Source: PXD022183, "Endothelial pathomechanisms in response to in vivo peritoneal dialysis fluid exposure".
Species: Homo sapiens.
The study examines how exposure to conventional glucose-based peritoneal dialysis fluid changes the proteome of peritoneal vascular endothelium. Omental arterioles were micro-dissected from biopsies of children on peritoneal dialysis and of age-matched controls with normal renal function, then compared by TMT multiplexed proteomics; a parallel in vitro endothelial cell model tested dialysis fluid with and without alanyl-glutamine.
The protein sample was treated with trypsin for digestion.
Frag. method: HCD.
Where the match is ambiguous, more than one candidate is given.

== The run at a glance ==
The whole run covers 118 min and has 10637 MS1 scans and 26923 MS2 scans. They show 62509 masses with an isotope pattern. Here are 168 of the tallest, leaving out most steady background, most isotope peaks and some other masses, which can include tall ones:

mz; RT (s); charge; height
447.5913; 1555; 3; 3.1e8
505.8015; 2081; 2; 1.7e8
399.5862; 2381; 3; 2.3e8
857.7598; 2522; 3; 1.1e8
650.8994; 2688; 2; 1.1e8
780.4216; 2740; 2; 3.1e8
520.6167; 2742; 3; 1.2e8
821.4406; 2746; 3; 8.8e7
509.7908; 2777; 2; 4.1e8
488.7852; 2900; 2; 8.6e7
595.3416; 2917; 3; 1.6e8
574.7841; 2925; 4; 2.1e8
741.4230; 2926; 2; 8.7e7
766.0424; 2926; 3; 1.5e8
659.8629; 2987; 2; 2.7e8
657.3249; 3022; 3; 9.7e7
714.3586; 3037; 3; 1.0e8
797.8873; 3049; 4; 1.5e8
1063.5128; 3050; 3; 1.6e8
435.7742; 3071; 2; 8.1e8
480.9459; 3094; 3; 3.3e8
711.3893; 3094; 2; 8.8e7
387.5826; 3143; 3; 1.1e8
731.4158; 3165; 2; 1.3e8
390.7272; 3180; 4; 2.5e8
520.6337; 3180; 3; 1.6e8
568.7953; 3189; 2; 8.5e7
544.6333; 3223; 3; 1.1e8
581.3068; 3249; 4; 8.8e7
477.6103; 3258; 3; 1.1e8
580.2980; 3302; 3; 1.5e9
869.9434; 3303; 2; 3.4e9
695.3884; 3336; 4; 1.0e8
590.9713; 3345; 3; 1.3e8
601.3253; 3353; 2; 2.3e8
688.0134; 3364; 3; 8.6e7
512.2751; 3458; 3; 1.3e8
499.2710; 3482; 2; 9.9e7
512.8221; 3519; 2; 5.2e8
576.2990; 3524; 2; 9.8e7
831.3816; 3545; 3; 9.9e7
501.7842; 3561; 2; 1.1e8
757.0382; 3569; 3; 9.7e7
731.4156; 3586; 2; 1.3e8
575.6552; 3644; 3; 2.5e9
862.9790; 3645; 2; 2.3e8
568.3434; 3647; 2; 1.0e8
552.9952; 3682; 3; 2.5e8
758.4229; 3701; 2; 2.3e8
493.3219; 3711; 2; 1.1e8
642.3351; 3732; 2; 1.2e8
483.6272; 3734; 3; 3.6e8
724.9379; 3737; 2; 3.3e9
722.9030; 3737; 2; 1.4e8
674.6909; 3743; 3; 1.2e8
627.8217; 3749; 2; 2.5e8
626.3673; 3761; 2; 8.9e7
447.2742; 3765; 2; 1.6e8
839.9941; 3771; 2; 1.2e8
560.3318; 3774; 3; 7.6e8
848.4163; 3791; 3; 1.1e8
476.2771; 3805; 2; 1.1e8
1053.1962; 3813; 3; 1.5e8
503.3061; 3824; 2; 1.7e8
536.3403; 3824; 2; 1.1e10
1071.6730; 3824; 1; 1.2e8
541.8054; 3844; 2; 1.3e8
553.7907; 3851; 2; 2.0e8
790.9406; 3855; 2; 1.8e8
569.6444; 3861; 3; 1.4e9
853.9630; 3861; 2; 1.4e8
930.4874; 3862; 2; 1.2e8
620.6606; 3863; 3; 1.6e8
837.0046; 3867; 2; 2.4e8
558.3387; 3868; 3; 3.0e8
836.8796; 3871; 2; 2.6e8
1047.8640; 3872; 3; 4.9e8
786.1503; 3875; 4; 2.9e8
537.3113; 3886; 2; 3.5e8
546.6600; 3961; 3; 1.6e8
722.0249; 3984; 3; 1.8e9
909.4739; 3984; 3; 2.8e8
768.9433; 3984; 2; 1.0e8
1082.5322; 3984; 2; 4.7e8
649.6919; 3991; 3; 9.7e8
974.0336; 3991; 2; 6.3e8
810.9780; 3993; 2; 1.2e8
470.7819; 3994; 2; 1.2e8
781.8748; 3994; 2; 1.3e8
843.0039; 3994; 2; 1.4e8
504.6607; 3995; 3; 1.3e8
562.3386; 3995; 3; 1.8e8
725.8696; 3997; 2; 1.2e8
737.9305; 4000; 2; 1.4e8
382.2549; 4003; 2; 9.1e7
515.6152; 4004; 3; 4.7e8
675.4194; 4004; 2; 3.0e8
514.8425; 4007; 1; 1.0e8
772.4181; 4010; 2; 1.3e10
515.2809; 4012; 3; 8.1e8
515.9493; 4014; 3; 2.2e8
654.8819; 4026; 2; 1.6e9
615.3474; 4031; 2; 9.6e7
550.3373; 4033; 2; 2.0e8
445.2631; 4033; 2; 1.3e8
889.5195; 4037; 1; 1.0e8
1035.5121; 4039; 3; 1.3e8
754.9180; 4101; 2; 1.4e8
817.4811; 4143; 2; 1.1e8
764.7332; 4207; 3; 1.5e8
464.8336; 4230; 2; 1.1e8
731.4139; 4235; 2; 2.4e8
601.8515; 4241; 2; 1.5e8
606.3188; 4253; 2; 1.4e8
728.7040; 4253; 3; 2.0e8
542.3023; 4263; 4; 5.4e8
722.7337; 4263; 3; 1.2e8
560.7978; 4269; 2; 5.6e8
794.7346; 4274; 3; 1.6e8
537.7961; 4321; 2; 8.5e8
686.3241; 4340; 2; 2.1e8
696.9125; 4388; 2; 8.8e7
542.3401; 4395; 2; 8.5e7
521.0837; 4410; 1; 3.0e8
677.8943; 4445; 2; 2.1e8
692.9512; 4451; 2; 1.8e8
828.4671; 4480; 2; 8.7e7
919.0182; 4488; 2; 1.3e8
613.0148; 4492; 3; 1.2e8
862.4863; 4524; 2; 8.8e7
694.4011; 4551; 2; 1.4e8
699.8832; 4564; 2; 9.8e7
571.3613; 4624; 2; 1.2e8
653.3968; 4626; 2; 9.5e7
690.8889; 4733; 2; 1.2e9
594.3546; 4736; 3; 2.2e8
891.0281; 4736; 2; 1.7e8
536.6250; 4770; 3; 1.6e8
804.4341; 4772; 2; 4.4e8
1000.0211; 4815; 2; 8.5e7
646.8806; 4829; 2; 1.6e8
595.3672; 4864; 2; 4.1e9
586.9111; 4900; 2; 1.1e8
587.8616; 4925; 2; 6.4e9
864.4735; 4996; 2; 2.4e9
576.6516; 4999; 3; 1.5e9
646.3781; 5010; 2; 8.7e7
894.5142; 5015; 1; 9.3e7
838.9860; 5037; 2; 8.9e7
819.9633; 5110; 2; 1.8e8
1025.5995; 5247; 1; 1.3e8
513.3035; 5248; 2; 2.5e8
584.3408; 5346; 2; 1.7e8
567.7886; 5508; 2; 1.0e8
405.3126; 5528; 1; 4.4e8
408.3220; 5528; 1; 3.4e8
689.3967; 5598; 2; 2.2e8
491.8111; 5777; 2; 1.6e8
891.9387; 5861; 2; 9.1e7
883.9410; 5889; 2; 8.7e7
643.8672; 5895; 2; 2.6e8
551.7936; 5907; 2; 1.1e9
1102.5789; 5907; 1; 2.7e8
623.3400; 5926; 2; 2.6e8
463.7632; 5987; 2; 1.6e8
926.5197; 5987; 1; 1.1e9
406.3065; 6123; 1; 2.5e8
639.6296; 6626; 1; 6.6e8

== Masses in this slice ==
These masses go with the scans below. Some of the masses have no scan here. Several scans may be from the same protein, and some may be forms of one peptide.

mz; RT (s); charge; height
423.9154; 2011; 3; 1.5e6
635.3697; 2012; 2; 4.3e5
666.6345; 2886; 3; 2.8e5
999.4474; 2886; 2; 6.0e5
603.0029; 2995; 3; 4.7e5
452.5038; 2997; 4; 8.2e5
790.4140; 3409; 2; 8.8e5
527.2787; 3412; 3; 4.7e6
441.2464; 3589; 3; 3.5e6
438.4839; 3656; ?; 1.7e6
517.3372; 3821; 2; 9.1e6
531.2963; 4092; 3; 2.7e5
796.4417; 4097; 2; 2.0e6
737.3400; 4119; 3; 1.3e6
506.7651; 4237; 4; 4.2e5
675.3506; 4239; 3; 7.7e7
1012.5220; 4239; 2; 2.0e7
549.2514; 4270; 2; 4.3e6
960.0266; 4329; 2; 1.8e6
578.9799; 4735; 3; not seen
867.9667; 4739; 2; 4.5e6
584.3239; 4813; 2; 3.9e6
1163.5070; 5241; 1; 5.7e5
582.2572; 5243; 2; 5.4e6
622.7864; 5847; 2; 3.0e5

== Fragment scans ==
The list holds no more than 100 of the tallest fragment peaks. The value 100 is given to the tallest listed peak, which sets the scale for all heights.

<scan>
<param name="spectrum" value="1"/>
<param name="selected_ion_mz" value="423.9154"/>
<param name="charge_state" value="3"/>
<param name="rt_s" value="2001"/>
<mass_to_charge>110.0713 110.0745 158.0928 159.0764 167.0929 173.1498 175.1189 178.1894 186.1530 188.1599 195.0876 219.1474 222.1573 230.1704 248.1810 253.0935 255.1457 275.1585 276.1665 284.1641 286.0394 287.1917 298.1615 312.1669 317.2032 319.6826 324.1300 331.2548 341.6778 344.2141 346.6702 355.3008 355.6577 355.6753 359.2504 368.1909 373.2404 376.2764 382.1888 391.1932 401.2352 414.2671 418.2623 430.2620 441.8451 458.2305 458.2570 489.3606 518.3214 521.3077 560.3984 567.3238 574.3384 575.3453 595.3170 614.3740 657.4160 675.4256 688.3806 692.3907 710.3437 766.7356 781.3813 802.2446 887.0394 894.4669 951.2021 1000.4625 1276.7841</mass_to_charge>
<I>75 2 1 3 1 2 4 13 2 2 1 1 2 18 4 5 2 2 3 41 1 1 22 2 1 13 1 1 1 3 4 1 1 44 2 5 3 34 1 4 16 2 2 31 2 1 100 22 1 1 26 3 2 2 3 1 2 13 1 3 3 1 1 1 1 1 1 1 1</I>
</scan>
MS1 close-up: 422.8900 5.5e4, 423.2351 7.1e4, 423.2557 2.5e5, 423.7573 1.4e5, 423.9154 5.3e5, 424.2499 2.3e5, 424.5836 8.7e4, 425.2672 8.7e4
Ions assigned:
y1 +K[TMT6plex]	376.2764
y2 +L	489.3606
y3 +A	560.3984
y4 +D	675.4256
b1 +[TMT6plex]-G	287.1917
b2 +G	344.2141
b3 +G	401.2352
b4 +G	458.2570
b5 +H	595.3170
b5^2	298.1615
b6 +D	710.3437
b6^2	355.6753
b7 +A	781.3813
b7^2	391.1932
b8 +L	894.4669
y1-17	359.2504
y4-18	657.4160
b6-18^2	346.6702
b7-18^2	382.1888
a3	373.2404
a4	430.2620
a5	567.3238
int(GH-28)	167.0929
int(GH)	195.0876
int(HD)	253.0935
int(HDA)	324.1300
imm. H	110.0713
whole tag	230.1704
Call: [TMT6plex]-GGGGHDALK[TMT6plex] (99%)

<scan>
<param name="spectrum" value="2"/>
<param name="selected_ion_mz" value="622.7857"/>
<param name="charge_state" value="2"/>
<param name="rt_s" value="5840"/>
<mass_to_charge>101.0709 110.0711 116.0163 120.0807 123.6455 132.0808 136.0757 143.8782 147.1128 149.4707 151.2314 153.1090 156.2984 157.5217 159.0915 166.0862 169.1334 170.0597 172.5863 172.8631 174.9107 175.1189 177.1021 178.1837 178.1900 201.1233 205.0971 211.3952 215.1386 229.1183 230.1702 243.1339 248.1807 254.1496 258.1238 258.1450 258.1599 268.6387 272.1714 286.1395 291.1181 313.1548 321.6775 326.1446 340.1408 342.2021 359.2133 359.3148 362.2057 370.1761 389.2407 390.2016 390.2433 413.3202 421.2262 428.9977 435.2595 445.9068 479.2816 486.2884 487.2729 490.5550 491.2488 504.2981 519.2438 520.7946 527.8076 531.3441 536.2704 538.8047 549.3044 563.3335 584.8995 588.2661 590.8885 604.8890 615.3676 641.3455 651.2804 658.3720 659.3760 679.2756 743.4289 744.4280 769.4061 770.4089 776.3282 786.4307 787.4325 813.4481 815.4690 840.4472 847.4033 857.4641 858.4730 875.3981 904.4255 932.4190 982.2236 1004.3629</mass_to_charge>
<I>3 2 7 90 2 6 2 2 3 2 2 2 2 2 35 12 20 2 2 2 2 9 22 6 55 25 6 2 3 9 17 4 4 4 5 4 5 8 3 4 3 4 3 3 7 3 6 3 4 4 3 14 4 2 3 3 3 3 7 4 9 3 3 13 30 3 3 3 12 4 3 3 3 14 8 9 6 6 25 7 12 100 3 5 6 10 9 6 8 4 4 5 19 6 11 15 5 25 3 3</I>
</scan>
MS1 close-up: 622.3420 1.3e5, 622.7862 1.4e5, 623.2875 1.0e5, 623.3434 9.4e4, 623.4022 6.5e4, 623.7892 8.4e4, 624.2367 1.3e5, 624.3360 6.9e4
Ions assigned:
y1 +F	166.0862
y2 +F	313.1548
y3 +G	370.1761
b1 +[TMT6plex]-C[Carbamidomethyl]	390.2016
b2 +E	519.2438
b3 +C[Carbamidomethyl]	679.2756
b4 +P	776.3282
b5 +V	875.3981
b6 +G	932.4190
a1	362.2057
a2	491.2488
a3	651.2804
a5	847.4033
a6	904.4255
int(PVG)	254.1496
imm. F	120.0807
whole tag	230.1702
Call: [TMT6plex]-C[Carbamidomethyl]EC[Carbamidomethyl]PVGFF (99%)

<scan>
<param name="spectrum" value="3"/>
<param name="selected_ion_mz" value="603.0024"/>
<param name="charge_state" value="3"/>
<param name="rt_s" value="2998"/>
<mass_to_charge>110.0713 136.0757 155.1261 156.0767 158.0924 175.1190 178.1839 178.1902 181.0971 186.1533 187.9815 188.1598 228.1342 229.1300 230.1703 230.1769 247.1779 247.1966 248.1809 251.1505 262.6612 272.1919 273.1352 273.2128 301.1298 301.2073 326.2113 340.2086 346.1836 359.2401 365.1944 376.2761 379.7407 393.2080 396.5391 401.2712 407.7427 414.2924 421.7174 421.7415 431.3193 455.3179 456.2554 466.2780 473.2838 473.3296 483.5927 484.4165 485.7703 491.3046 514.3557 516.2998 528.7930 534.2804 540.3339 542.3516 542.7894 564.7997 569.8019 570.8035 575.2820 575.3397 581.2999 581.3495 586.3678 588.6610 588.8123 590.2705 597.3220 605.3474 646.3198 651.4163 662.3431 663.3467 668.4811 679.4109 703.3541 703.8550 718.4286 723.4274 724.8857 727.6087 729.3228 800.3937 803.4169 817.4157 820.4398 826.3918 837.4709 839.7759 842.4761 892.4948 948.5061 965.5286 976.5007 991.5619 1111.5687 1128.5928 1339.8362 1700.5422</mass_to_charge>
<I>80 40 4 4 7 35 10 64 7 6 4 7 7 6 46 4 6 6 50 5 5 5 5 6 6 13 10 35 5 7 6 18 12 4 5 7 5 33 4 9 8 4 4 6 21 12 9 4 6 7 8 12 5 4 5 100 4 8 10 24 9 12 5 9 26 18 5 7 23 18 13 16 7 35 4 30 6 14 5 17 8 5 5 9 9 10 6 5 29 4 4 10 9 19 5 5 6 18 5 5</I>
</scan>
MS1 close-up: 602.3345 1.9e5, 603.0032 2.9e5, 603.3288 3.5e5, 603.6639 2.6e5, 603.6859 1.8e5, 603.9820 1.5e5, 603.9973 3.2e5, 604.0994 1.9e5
Ions assigned:
y1 +R	175.1190
y3 +IA	359.2401
y4 +N	473.2838
y5 +L	586.3678
y6 +H	723.4274
y7 +N	837.4709
y8 +Q	965.5286
y9 +Y	1128.5928
y9^2	564.7997
b1 +[TMT6plex]-A	301.2073
b2 +L	414.2924
b3 +Q	542.3516
b4 +H	679.4109
b4^2	340.2086
b5 +Y	842.4761
b5^2	421.7415
b6^2 +Q	485.7703
b7^2 +N	542.7894
b10^2 +HLN	724.8857
y1-17	158.0924
y2-17	229.1300
y4-17	456.2554
y7-17	820.4398
y8-17	948.5061
y9-17	1111.5687
b7-17^2	534.2804
a1	273.2128
a3	514.3557
a4	651.4163
precursor-17^3	597.3220
int(LN)	228.1342
int(HL)	251.1505
int(HY-28)	273.1352
int(HY)	301.1298
int(NHL)	365.1944
imm. H	110.0713
imm. Y	136.0757
whole tag	230.1703
Call: [TMT6plex]-ALQHYQNHLNIAR (99%)

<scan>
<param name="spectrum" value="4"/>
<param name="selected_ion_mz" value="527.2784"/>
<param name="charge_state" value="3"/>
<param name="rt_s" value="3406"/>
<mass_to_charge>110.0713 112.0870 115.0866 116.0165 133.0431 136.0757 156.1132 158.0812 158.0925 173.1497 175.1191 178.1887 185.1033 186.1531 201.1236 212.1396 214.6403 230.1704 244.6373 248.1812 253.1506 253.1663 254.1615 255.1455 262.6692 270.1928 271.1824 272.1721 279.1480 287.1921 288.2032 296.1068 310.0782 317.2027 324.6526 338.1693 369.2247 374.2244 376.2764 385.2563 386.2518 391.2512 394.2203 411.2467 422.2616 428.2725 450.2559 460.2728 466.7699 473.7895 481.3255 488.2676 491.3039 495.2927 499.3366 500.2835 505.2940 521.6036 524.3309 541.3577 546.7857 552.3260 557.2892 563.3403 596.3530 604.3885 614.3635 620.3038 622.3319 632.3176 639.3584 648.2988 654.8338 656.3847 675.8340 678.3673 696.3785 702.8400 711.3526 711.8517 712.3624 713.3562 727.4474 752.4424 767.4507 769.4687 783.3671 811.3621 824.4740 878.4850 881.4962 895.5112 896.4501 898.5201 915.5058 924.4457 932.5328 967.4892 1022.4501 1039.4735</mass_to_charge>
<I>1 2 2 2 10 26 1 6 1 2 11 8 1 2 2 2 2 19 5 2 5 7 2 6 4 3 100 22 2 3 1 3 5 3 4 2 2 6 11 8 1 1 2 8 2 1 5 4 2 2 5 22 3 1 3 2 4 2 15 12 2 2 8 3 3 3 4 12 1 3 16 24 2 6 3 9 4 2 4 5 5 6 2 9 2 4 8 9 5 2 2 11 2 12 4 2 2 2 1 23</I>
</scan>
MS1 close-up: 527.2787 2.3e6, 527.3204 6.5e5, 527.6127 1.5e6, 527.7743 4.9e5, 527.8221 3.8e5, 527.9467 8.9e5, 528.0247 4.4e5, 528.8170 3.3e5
Ions assigned:
y1 +R	175.1191
y2 +P	272.1721
y3 +R	428.2725
y3^2	214.6403
y4 +I	541.3577
y4^2	271.1824
y5 +D	656.3847
y6 +L	769.4687
y7 +Y	932.5328
y7^2	466.7699
y8^2 +C[Carbamidomethyl]	546.7857
y10^2 +GN	632.3176
b1 +[TMT6plex]-S	317.2027
b2 +G	374.2244
b3 +N	488.2676
b4 +C[Carbamidomethyl]	648.2988
b5 +Y	811.3621
b6 +L	924.4457
b7 +D	1039.4735
b9^2 +IR	654.8338
y1-17	158.0925
y2-18	254.1615
y2-17	255.1455
y3-17	411.2467
y4-17	524.3309
y4-17^2	262.6692
y5-17	639.3584
y6-17	752.4424
y7-17	915.5058
b7-17	1022.4501
a3	460.2728
a4	620.3038
a5	783.3671
a6	896.4501
precursor-17^3	521.6036
int(IR)	270.1928
imm. R-17	112.0870
imm. C(cam)	133.0431
imm. Y	136.0757
whole tag	230.1704
Call: [TMT6plex]-SGNC[Carbamidomethyl]YLDIRPR (99%)

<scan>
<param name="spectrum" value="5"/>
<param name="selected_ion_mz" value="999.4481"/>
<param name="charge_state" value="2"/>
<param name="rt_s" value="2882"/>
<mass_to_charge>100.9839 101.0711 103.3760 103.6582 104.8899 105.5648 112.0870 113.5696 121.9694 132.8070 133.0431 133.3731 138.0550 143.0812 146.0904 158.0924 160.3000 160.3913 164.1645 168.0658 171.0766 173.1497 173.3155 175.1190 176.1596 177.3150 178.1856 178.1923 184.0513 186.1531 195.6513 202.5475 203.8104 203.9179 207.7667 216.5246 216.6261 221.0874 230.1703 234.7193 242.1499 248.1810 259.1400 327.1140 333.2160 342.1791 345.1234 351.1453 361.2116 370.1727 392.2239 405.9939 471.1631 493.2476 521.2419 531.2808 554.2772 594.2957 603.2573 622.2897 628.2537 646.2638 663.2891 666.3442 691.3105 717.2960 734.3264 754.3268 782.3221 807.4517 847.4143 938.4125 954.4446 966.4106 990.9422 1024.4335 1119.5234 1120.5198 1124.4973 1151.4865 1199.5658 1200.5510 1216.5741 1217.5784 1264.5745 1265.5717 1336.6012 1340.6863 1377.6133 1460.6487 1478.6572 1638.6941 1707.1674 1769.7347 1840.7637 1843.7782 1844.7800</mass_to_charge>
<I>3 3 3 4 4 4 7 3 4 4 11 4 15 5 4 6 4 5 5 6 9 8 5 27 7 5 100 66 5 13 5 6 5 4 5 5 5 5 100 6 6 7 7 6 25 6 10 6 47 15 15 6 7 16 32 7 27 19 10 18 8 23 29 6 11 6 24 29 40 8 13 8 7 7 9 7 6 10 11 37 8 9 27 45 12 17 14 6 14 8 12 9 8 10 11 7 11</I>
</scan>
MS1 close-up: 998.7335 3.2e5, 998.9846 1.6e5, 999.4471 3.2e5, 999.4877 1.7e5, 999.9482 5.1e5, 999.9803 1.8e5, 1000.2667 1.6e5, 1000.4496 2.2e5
Ions assigned:
y1 +R	175.1190
y6	663.2891
y7 +A	734.3264
y8 +I	847.4143
y11 +SGQ	1119.5234
y12 +P	1216.5741
b1 +[TMT6plex]-M	361.2116
b2 +C[Carbamidomethyl]	521.2419
b3 +T	622.2897
b4 +C[Carbamidomethyl]	782.3221
b6 +PS	966.4106
b8 +GQ	1151.4865
b9 +I	1264.5745
y1-17	158.0924
y6-17	646.2638
y7-17	717.2960
a1	333.2160
a2	493.2476
a3	594.2957
a4	754.3268
a6	938.4125
precursor-17^2	990.9422
int(C[Carbamidomethyl]PS-18)	327.1140
int(C[Carbamidomethyl]PS)	345.1234
int(PSGQ)	370.1727
imm. Q	101.0711
imm. R-17	112.0870
imm. C(cam)	133.0431
whole tag	230.1703
b9+i	1265.5717
Call: [TMT6plex]-MC[Carbamidomethyl]TC[Carbamidomethyl]PSGQIAPSC[Carbamidomethyl]GSR (99%)

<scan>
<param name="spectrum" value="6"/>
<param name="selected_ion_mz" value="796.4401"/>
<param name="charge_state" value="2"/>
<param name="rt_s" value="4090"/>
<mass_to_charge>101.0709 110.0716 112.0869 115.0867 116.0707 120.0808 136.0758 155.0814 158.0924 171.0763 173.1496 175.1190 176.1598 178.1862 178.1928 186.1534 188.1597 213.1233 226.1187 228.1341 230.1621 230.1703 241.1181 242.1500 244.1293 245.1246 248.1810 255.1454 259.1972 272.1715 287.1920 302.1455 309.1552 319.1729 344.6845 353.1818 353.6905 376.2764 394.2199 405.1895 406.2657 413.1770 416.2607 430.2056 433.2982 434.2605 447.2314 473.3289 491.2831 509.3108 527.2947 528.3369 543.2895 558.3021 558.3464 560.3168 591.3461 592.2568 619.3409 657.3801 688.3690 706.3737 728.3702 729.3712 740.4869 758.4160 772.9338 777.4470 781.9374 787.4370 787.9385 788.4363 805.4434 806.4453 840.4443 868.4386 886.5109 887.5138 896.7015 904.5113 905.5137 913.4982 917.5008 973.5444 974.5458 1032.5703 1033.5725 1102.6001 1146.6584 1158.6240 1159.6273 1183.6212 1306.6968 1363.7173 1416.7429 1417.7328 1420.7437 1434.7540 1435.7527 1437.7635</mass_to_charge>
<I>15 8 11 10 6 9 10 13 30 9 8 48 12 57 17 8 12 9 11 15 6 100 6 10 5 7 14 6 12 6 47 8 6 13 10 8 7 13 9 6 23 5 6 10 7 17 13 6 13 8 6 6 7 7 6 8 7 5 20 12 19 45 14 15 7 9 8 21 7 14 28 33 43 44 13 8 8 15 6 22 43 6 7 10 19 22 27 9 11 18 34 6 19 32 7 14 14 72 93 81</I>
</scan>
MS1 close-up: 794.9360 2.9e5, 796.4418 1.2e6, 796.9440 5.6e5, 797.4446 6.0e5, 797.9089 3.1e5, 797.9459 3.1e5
Ions assigned:
y1 +R	175.1190
y3 +GS	319.1729
y4 +Q	447.2314
y5 +L	560.3168
y6 +Q	688.3690
y7 +V	787.4370
y8 +V	886.5109
y9 +S	973.5444
y11 +GQ	1158.6240
b1 +[TMT6plex]-G	287.1920
b2 +F	434.2605
b3 +G	491.2831
b4 +Q	619.3409
b5 +S	706.3737
b6 +V	805.4434
b7 +V	904.5113
b8 +Q	1032.5703
y1-17	158.0924
y2-17	245.1246
y3-17	302.1455
y4-17	430.2056
y5-17	543.2895
a1	259.1972
a2	406.2657
a4	591.3461
a6	777.4470
imm. Q	101.0709
imm. R-17	112.0869
imm. F	120.0808
whole tag	230.1703
b6+i	806.4453
b8+i	1033.5725
Call: [TMT6plex]-GFGQSVVQLQGSR (99%)

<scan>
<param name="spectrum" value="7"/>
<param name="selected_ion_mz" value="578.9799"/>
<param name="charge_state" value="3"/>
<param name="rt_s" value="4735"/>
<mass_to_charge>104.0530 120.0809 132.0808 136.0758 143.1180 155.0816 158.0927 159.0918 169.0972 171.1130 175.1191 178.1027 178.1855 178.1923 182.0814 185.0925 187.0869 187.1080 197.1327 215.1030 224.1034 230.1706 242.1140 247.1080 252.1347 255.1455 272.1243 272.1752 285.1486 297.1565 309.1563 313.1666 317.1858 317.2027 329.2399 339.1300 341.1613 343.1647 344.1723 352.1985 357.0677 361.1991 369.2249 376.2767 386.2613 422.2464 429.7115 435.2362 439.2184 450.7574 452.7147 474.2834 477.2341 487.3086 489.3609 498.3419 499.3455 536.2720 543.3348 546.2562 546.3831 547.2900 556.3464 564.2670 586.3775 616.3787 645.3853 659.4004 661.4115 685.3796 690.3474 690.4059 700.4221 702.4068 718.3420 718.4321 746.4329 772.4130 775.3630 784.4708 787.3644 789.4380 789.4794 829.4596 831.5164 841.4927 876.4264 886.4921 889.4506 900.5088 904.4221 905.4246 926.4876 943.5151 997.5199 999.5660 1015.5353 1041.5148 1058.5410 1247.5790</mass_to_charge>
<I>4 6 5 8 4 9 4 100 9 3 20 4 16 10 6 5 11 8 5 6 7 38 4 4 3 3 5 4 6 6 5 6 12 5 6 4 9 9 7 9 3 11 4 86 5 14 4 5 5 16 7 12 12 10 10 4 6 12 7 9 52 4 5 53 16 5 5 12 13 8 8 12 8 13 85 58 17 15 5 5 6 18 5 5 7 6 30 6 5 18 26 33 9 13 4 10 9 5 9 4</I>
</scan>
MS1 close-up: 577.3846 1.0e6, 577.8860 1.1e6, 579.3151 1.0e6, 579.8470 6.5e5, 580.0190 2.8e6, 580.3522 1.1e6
Ions assigned:
y1 +K[TMT6plex]	376.2767
y2 +I	489.3609
y3 +G	546.3831
y4 +D	661.4115
y5 +G	718.4321
y6 +I	831.5164
b1 +[TMT6plex]-S	317.2027
b2 +C[Carbamidomethyl]	477.2341
b3 +S	564.2670
b5 +PG	718.3420
b6 +W	904.4221
y5-18	700.4221
b3-18	546.2562
a3	536.2720
a5	690.3474
a6	876.4264
int(IG-28)	143.1180
int(PG)	155.0816
int(IG)	171.1130
int(SP)	185.0925
int(SPG-18)	224.1034
int(SPG)	242.1140
int(PGW)	341.1613
int(IGDG)	343.1647
imm. W	159.0918
whole tag	230.1706
Call: [TMT6plex]-SC[Carbamidomethyl]SPGWIGDGIK[TMT6plex] (99%)

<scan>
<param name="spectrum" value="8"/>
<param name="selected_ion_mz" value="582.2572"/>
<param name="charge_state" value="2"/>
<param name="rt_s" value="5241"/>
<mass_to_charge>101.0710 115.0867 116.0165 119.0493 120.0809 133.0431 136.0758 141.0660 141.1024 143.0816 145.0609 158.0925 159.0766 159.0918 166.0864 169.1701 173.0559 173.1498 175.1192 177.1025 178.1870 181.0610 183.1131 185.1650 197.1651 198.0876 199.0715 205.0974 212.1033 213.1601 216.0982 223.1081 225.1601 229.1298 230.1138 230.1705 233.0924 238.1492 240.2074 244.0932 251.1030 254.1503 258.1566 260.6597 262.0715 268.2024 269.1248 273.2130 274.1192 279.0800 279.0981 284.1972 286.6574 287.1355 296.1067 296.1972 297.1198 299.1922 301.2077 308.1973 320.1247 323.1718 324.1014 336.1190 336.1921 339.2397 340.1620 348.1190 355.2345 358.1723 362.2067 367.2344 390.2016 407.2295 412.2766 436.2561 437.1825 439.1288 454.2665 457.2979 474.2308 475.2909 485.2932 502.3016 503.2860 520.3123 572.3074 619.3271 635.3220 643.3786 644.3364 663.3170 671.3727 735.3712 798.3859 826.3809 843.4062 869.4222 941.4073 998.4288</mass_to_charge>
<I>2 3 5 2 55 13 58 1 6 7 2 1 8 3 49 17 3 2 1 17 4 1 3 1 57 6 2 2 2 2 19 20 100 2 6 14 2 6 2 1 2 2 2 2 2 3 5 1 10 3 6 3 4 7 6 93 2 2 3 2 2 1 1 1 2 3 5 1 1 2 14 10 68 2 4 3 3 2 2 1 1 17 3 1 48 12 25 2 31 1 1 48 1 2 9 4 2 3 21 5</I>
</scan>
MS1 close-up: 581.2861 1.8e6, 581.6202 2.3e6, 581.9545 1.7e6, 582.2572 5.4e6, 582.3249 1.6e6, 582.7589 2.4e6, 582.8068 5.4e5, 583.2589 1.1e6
Ions assigned:
y1 +F	166.0864
y2 +G	223.1081
b1 +[TMT6plex]-C[Carbamidomethyl]	390.2016
b2 +L	503.2860
b3 +C[Carbamidomethyl]	663.3170
b4 +Y	826.3809
b5 +D	941.4073
b6 +G	998.4288
y2-18	205.0974
y3-18	320.1247
a1	362.2067
a2	475.2909
a3	635.3220
a4	798.3859
int(DG-28)	145.0609
int(DG)	173.0559
int(YD-28)	251.1030
int(YD)	279.0981
int(C[Carbamidomethyl]Y-28)	296.1067
int(C[Carbamidomethyl]Y)	324.1014
int(YDG)	336.1190
int(LC[Carbamidomethyl]Y)	437.1825
int(C[Carbamidomethyl]YD)	439.1288
imm. F	120.0809
imm. C(cam)	133.0431
imm. Y	136.0758
whole tag	230.1705
Call: [TMT6plex]-C[Carbamidomethyl]LC[Carbamidomethyl]YDGF (95%)

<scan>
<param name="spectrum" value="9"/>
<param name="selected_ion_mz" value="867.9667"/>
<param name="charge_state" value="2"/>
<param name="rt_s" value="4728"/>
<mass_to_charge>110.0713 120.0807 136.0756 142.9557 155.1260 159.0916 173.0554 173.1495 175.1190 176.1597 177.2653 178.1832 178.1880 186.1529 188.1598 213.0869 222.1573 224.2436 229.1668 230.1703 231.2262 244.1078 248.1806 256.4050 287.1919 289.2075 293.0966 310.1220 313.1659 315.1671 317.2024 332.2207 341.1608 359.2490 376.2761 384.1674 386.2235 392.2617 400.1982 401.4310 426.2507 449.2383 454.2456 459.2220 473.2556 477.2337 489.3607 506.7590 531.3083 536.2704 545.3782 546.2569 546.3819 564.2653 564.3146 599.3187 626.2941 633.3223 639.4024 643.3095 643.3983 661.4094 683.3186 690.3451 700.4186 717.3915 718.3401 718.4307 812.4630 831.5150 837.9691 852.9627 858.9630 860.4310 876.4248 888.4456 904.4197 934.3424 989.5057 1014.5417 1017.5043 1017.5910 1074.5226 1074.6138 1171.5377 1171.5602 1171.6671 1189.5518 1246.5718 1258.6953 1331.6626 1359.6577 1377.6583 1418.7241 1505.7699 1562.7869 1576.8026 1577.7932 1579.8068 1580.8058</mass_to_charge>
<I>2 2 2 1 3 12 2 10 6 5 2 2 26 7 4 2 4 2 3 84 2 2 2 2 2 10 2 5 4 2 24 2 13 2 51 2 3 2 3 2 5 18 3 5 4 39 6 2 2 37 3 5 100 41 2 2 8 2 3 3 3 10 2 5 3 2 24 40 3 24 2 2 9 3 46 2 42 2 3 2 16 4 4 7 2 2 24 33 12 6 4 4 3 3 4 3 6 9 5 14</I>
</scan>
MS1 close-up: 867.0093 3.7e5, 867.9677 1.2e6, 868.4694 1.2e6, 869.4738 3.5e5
The same neutral mass as scan 7, at another charge and at about the same time. Recurring here: that scan's b5, b6, y1, y2, y3, y4, y5 and y6.
Ions assigned:
y1 +K[TMT6plex]	376.2761
y2 +I	489.3607
y3 +G	546.3819
y4 +D	661.4094
y5 +G	718.4307
y6 +I	831.5150
y7 +W	1017.5910
y8 +G	1074.6138
y9 +P	1171.6671
y10 +S	1258.6953
y11 +C[Carbamidomethyl]	1418.7241
b1 +[TMT6plex]-S	317.2024
b2 +C[Carbamidomethyl]	477.2337
b3 +S	564.2653
b5 +PG	718.3401
b6 +W	904.4197
b7 +I	1017.5043
b8 +G	1074.5226
b9 +D	1189.5518
b10 +G	1246.5718
b11 +I	1359.6577
y1-17	359.2490
y4-18	643.3983
y5-18	700.4186
b2-18	459.2220
b3-18	546.2569
b4-18	643.3095
b9-18	1171.5377
a1	289.2075
a2	449.2383
a3	536.2704
a5	690.3451
a6	876.4248
a7	989.5057
a11	1331.6626
precursor-18^2	858.9630
int(GD)	173.0554
int(GW)	244.1078
int(PGW)	341.1608
int(PGWI)	454.2456
int(PGWIGD)	626.2941
imm. W	159.0916
whole tag	230.1703
Call: [TMT6plex]-SC[Carbamidomethyl]SPGWIGDGIK[TMT6plex] (99%)

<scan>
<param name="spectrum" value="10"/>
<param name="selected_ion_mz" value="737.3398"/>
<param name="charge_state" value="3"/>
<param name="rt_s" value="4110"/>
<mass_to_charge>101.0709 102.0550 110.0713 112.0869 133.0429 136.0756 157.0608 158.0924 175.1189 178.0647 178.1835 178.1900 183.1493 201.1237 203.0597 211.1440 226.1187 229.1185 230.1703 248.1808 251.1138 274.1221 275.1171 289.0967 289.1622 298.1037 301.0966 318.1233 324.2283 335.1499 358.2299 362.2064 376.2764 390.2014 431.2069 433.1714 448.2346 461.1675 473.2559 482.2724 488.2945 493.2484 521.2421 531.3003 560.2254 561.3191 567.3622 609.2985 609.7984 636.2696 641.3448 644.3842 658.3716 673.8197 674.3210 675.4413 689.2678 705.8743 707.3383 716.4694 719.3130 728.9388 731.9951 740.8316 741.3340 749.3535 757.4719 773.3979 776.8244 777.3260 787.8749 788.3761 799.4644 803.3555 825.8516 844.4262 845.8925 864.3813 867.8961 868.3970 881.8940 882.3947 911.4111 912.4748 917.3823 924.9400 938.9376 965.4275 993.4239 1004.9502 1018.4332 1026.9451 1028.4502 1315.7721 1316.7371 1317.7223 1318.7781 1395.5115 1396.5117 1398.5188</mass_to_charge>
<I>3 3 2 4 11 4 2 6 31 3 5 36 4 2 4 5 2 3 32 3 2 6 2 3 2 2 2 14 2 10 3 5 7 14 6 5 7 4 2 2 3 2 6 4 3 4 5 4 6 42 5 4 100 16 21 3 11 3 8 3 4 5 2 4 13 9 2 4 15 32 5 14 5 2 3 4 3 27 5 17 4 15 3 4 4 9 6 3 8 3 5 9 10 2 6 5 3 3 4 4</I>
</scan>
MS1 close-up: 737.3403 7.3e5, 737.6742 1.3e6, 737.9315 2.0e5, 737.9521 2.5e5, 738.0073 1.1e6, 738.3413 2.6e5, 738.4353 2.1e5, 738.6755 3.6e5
Ions assigned:
y1 +R	175.1189
y2 +C[Carbamidomethyl]	335.1499
y3 +L	448.2346
y4 +L	561.3191
y5 +P	658.3716
y6 +D	773.3979
y9^2 +C[Carbamidomethyl]QR	609.2985
y10^2 +E	673.8197
y12^2 +ID	787.8749
b1 +[TMT6plex]-C[Carbamidomethyl]	390.2014
b2 +M	521.2421
b3 +D	636.2696
b4 +I	749.3535
b5 +D	864.3813
b6 +E	993.4239
b9^2 +C[Carbamidomethyl]QR	719.3130
b10^2 +D	776.8244
b12^2 +PL	881.8940
y1-17	158.0924
y2-17	318.1233
y3-17	431.2069
y5-17	641.3448
y7-17	912.4748
a1	362.2064
a2	493.2484
a6	965.4275
int(PL-28)	183.1493
int(DI-28)	201.1237
int(PL)	211.1440
int(DI)	229.1185
int(LC[Carbamidomethyl])	274.1221
int(C[Carbamidomethyl]Q)	289.0967
int(PLL)	324.2283
int(RDPL)	482.2724
int(C[Carbamidomethyl]QRD)	560.2254
imm. Q	101.0709
imm. E	102.0550
imm. R-17	112.0869
imm. C(cam)	133.0429
whole tag	230.1703
y9^2+i	609.7984
y10^2+i	674.3210
Call: [TMT6plex]-C[Carbamidomethyl]MDIDEC[Carbamidomethyl]QRDPLLC[Carbamidomethyl]R (99%)

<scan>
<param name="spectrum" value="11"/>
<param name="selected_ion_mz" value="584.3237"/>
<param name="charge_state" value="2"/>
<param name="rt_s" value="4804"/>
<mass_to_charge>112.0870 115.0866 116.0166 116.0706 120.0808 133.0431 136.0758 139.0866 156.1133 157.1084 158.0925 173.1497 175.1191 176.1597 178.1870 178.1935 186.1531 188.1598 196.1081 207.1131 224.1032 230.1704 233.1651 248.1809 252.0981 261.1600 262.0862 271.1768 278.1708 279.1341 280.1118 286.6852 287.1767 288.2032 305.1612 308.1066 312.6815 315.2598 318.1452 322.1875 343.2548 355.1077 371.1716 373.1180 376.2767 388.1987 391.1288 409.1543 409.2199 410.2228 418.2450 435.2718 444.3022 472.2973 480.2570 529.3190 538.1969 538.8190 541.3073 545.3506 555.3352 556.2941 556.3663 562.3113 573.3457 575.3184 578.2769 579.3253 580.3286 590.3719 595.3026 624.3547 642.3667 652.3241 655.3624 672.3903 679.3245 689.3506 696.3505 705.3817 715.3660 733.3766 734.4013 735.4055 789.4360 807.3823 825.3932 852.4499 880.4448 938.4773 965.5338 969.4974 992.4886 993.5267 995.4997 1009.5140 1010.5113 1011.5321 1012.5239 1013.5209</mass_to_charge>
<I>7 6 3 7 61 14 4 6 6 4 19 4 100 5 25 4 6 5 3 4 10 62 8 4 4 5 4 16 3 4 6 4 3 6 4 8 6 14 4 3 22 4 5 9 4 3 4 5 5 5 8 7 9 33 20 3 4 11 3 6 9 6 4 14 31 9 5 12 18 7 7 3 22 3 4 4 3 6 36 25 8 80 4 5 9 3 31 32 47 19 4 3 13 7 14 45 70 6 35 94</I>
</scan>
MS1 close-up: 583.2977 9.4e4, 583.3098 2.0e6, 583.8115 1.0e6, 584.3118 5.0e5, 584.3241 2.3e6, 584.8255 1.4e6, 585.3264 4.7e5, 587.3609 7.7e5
Ions assigned:
y1 +R	175.1191
y2 +L	288.2032
y3 +F	435.2718
y4 +C[Carbamidomethyl]	595.3026
y5 +T	696.3505
y6 +E	825.3932
b1 +[TMT6plex]-L	343.2548
b2 +E	472.2973
b3 +T	573.3457
b4 +C[Carbamidomethyl]	733.3766
b5 +F	880.4448
b6 +L	993.5267
y1-18	157.1084
y1-17	158.0925
y2-17	271.1768
y3-17	418.2450
y4-17	578.2769
y5-17	679.3245
y6-18	807.3823
b3-18	555.3352
b4-18	715.3660
a1	315.2598
a2	444.3022
a3	545.3506
a4	705.3817
a5	852.4499
a6	965.5338
precursor-18^2	575.3184
int(FL-28)	233.1651
int(FL)	261.1600
int(TC[Carbamidomethyl])	262.0862
int(C[Carbamidomethyl]F-28)	280.1118
int(C[Carbamidomethyl]F)	308.1066
int(ETC[Carbamidomethyl]-18)	373.1180
int(ETC[Carbamidomethyl])	391.1288
int(TC[Carbamidomethyl]F)	409.1543
int(ETC[Carbamidomethyl]F)	538.1969
imm. R-17	112.0870
imm. F	120.0808
imm. C(cam)	133.0431
whole tag	230.1704
Call: [TMT6plex]-LETC[Carbamidomethyl]FLR (99%)

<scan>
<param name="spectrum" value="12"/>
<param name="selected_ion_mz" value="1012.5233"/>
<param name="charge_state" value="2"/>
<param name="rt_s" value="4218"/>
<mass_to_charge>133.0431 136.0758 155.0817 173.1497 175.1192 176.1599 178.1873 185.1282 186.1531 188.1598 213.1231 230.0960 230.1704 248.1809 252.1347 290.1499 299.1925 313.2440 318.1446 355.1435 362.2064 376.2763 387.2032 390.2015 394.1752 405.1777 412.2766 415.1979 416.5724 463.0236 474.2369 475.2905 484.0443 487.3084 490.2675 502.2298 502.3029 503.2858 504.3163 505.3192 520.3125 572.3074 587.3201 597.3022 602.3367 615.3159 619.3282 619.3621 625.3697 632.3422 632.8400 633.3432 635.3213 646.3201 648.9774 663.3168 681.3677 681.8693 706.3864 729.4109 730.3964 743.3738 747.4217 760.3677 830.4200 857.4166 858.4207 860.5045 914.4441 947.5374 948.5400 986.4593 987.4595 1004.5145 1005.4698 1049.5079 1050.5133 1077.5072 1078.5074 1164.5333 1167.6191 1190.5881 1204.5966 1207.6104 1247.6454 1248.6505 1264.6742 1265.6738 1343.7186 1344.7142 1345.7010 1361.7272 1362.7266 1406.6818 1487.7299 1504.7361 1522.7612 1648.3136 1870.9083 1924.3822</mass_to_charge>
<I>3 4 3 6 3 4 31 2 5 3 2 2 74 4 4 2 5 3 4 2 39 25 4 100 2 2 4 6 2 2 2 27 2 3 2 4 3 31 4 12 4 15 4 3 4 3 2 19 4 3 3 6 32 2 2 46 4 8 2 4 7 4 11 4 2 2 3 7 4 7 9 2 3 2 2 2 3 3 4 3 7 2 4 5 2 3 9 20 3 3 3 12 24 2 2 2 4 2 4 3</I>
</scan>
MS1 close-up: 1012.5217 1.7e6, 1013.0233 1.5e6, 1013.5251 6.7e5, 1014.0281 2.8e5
Ions assigned:
y1 +K[TMT6plex]	376.2763
y2 +E	505.3192
y3 +N	619.3621
y4 +Q	747.4217
y5 +L	860.5045
y6 +S	947.5374
y8 +GY	1167.6191
y9 +P	1264.6742
y9^2	632.8400
y10 +P	1361.7272
y10^2	681.3677
b1 +[TMT6plex]-C[Carbamidomethyl]	390.2015
b2 +I	503.2858
b3 +C[Carbamidomethyl]	663.3168
b4 +P	760.3677
b5 +P	857.4166
b6 +G	914.4441
b7 +Y	1077.5072
b8 +S	1164.5333
y2-18	487.3084
y3-17	602.3367
y4-18	729.4109
y4-17	730.3964
y9-17	1247.6454
y10-18	1343.7186
y11-17	1504.7361
a1	362.2064
a2	475.2905
a3	635.3213
a7	1049.5079
int(PG)	155.0817
int(PPG)	252.1347
int(PGY)	318.1446
int(C[Carbamidomethyl]PP)	355.1435
int(PGYS)	405.1777
int(PPGY)	415.1979
int(PPGYS)	502.2298
int(PPGYSL)	615.3159
int(PGYSLQ)	646.3201
imm. C(cam)	133.0431
imm. Y	136.0758
whole tag	230.1704
y6+i	948.5400
b7+i	1078.5074
y9-17+i	1248.6505
y10-18+i	1344.7142
Call: [TMT6plex]-C[Carbamidomethyl]IC[Carbamidomethyl]PPGYSLQNEK[TMT6plex] (99%)

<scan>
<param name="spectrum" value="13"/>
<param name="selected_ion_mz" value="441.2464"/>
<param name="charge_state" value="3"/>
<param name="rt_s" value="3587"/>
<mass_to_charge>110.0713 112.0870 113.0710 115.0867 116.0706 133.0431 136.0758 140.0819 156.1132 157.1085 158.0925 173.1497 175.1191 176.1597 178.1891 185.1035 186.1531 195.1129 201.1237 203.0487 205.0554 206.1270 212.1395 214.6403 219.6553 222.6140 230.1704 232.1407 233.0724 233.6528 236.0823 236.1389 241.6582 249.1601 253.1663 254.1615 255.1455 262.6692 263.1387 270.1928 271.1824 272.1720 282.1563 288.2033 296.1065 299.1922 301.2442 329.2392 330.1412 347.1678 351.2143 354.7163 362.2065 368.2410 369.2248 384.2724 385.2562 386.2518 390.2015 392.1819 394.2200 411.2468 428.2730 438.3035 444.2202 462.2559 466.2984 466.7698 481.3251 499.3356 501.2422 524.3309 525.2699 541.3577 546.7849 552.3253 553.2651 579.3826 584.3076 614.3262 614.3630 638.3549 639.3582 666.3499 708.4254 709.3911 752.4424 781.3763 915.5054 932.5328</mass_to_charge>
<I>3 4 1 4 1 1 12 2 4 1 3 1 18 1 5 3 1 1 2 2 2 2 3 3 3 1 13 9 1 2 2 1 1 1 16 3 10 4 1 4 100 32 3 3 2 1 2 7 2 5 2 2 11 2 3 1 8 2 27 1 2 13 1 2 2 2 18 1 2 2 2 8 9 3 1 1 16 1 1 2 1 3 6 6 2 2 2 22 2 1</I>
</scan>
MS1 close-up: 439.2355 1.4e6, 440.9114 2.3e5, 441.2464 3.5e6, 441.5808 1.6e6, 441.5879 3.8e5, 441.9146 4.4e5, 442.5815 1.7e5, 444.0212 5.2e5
Relative to scan 4, the neutral mass is about 258.10 Da lighter. Recurring here: that scan's y1, y2, y3, y3^2, y4, y4^2, y7 and y7^2. Moved by the same mass: that scan's b4 to 390.2015 (b1 here), b5 to 553.2651 (b2 here), b6 to 666.3499 (b3 here), b7 to 781.3763 (b4 here).
Ions assigned:
y1 +R	175.1191
y2 +P	272.1720
y3 +R	428.2730
y3^2	214.6403
y4 +I	541.3577
y4^2	271.1824
y7 +YLD	932.5328
y7^2	466.7698
b1 +[TMT6plex]-C[Carbamidomethyl]	390.2015
b2 +Y	553.2651
b3 +L	666.3499
b4 +D	781.3763
y1-18	157.1085
y1-17	158.0925
y2-18	254.1615
y2-17	255.1455
y3-17	411.2468
y3-17^2	206.1270
y4-17	524.3309
y4-17^2	262.6692
y5-17	639.3582
y6-17	752.4424
y7-17	915.5054
a1	362.2065
a2	525.2699
a3	638.3549
int(IR)	270.1928
int(YLD)	392.1819
imm. R-17	112.0870
imm. C(cam)	133.0431
imm. Y	136.0758
whole tag	230.1704
Call: [TMT6plex]-C[Carbamidomethyl]YLDIRPR (99%)

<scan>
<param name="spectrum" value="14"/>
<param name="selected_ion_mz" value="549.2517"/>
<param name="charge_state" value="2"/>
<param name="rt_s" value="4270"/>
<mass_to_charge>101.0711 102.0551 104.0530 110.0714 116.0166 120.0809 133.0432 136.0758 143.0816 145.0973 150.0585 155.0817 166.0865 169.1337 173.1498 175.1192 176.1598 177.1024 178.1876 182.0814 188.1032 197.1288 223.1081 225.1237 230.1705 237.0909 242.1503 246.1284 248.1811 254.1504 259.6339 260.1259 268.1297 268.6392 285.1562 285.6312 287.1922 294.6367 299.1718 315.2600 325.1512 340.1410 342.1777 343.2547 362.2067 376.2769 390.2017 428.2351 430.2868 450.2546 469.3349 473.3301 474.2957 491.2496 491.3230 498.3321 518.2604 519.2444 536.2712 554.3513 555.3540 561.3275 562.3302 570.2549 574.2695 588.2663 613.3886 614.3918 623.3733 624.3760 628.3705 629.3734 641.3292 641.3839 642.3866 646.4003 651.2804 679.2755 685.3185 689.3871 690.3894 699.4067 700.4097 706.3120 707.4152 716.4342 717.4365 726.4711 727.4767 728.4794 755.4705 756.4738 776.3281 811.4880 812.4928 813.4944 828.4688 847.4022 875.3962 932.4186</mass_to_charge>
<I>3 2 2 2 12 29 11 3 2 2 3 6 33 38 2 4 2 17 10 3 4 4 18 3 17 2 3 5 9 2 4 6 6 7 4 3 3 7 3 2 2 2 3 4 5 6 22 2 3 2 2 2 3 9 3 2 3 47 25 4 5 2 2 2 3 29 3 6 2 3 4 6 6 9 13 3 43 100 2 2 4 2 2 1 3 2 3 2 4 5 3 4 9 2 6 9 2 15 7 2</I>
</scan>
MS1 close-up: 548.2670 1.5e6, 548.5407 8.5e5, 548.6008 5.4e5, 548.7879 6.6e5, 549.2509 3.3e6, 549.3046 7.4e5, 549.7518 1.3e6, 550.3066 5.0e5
Compared with scan 2, this peptide measures about 147.07 Da lighter. Recurring here: scan 2's b1, b2, b3, b4, b5, b6 and y1. Moved by the same mass: scan 2's y3 to 223.1081 (y2 here).
Ions assigned:
y1 +F	166.0865
y2 +G	223.1081
b1 +[TMT6plex]-C[Carbamidomethyl]	390.2017
b2 +E	519.2444
b3 +C[Carbamidomethyl]	679.2755
b4 +P	776.3281
b5 +V	875.3962
b6 +G	932.4186
a1	362.2067
a2	491.2496
a3	651.2804
a5	847.4022
int(PV-28)	169.1337
int(PV)	197.1288
int(PVG)	254.1504
imm. E	102.0551
imm. F	120.0809
imm. C(cam)	133.0432
whole tag	230.1705
Call: [TMT6plex]-C[Carbamidomethyl]EC[Carbamidomethyl]PVGF (95%)

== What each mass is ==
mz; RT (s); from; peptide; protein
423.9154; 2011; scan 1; [TMT6plex]-GGGGHDALK[TMT6plex]; FBN1
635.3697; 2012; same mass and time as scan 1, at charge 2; [TMT6plex]-GGGGHDALK[TMT6plex]; FBN1
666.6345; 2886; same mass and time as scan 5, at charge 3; [TMT6plex]-MC[Carbamidomethyl]TC[Carbamidomethyl]PSGQIAPSC[Carbamidomethyl]GSR; FBN1
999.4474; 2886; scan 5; [TMT6plex]-MC[Carbamidomethyl]TC[Carbamidomethyl]PSGQIAPSC[Carbamidomethyl]GSR; FBN1
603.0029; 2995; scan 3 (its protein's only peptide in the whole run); [TMT6plex]-ALQHYQNHLNIAR; TTC28 (rests on one peptide)
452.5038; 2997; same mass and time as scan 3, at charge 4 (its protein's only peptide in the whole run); [TMT6plex]-ALQHYQNHLNIAR; TTC28 (rests on one peptide)
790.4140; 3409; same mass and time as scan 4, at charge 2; [TMT6plex]-SGNC[Carbamidomethyl]YLDIRPR; FBN1
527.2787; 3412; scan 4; [TMT6plex]-SGNC[Carbamidomethyl]YLDIRPR; FBN1
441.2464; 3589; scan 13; [TMT6plex]-C[Carbamidomethyl]YLDIRPR; FBN1
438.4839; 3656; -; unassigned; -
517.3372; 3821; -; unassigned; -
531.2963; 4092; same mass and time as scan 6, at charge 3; [TMT6plex]-GFGQSVVQLQGSR; ITGAM
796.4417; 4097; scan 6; [TMT6plex]-GFGQSVVQLQGSR; ITGAM
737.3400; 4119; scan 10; [TMT6plex]-C[Carbamidomethyl]MDIDEC[Carbamidomethyl]QRDPLLC[Carbamidomethyl]R; FBN1
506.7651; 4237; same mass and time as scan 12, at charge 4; [TMT6plex]-C[Carbamidomethyl]IC[Carbamidomethyl]PPGYSLQNEK[TMT6plex]; FBN1
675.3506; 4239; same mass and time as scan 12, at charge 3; [TMT6plex]-C[Carbamidomethyl]IC[Carbamidomethyl]PPGYSLQNEK[TMT6plex]; FBN1
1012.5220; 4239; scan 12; [TMT6plex]-C[Carbamidomethyl]IC[Carbamidomethyl]PPGYSLQNEK[TMT6plex]; FBN1
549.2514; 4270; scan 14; [TMT6plex]-C[Carbamidomethyl]EC[Carbamidomethyl]PVGF; FBN1
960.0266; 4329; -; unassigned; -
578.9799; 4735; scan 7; [TMT6plex]-SC[Carbamidomethyl]SPGWIGDGIK[TMT6plex]; FBN1
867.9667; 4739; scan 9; [TMT6plex]-SC[Carbamidomethyl]SPGWIGDGIK[TMT6plex]; FBN1
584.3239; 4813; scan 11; [TMT6plex]-LETC[Carbamidomethyl]FLR; FBN1
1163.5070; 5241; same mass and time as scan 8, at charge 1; [TMT6plex]-C[Carbamidomethyl]LC[Carbamidomethyl]YDGF; FBN1 (or a close relative)
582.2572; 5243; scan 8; [TMT6plex]-C[Carbamidomethyl]LC[Carbamidomethyl]YDGF; FBN1 (or a close relative)
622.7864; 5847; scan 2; [TMT6plex]-C[Carbamidomethyl]EC[Carbamidomethyl]PVGFF; FBN1

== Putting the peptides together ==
- Scans 1, 2, 4, 5, 7, 8, 9, 10, 11, 12, 13 and 14: 11 peptides of Fibrillin-1 (FBN1, P35555). These scans cover residues 46-54, 99-114, 955-961, 1111-1125, 1263-1269, 1349-1360, 1531-1541, 1791-1798 and 1998-2010 of its 2871 residues. 1 of the peptides could also come from a close relative.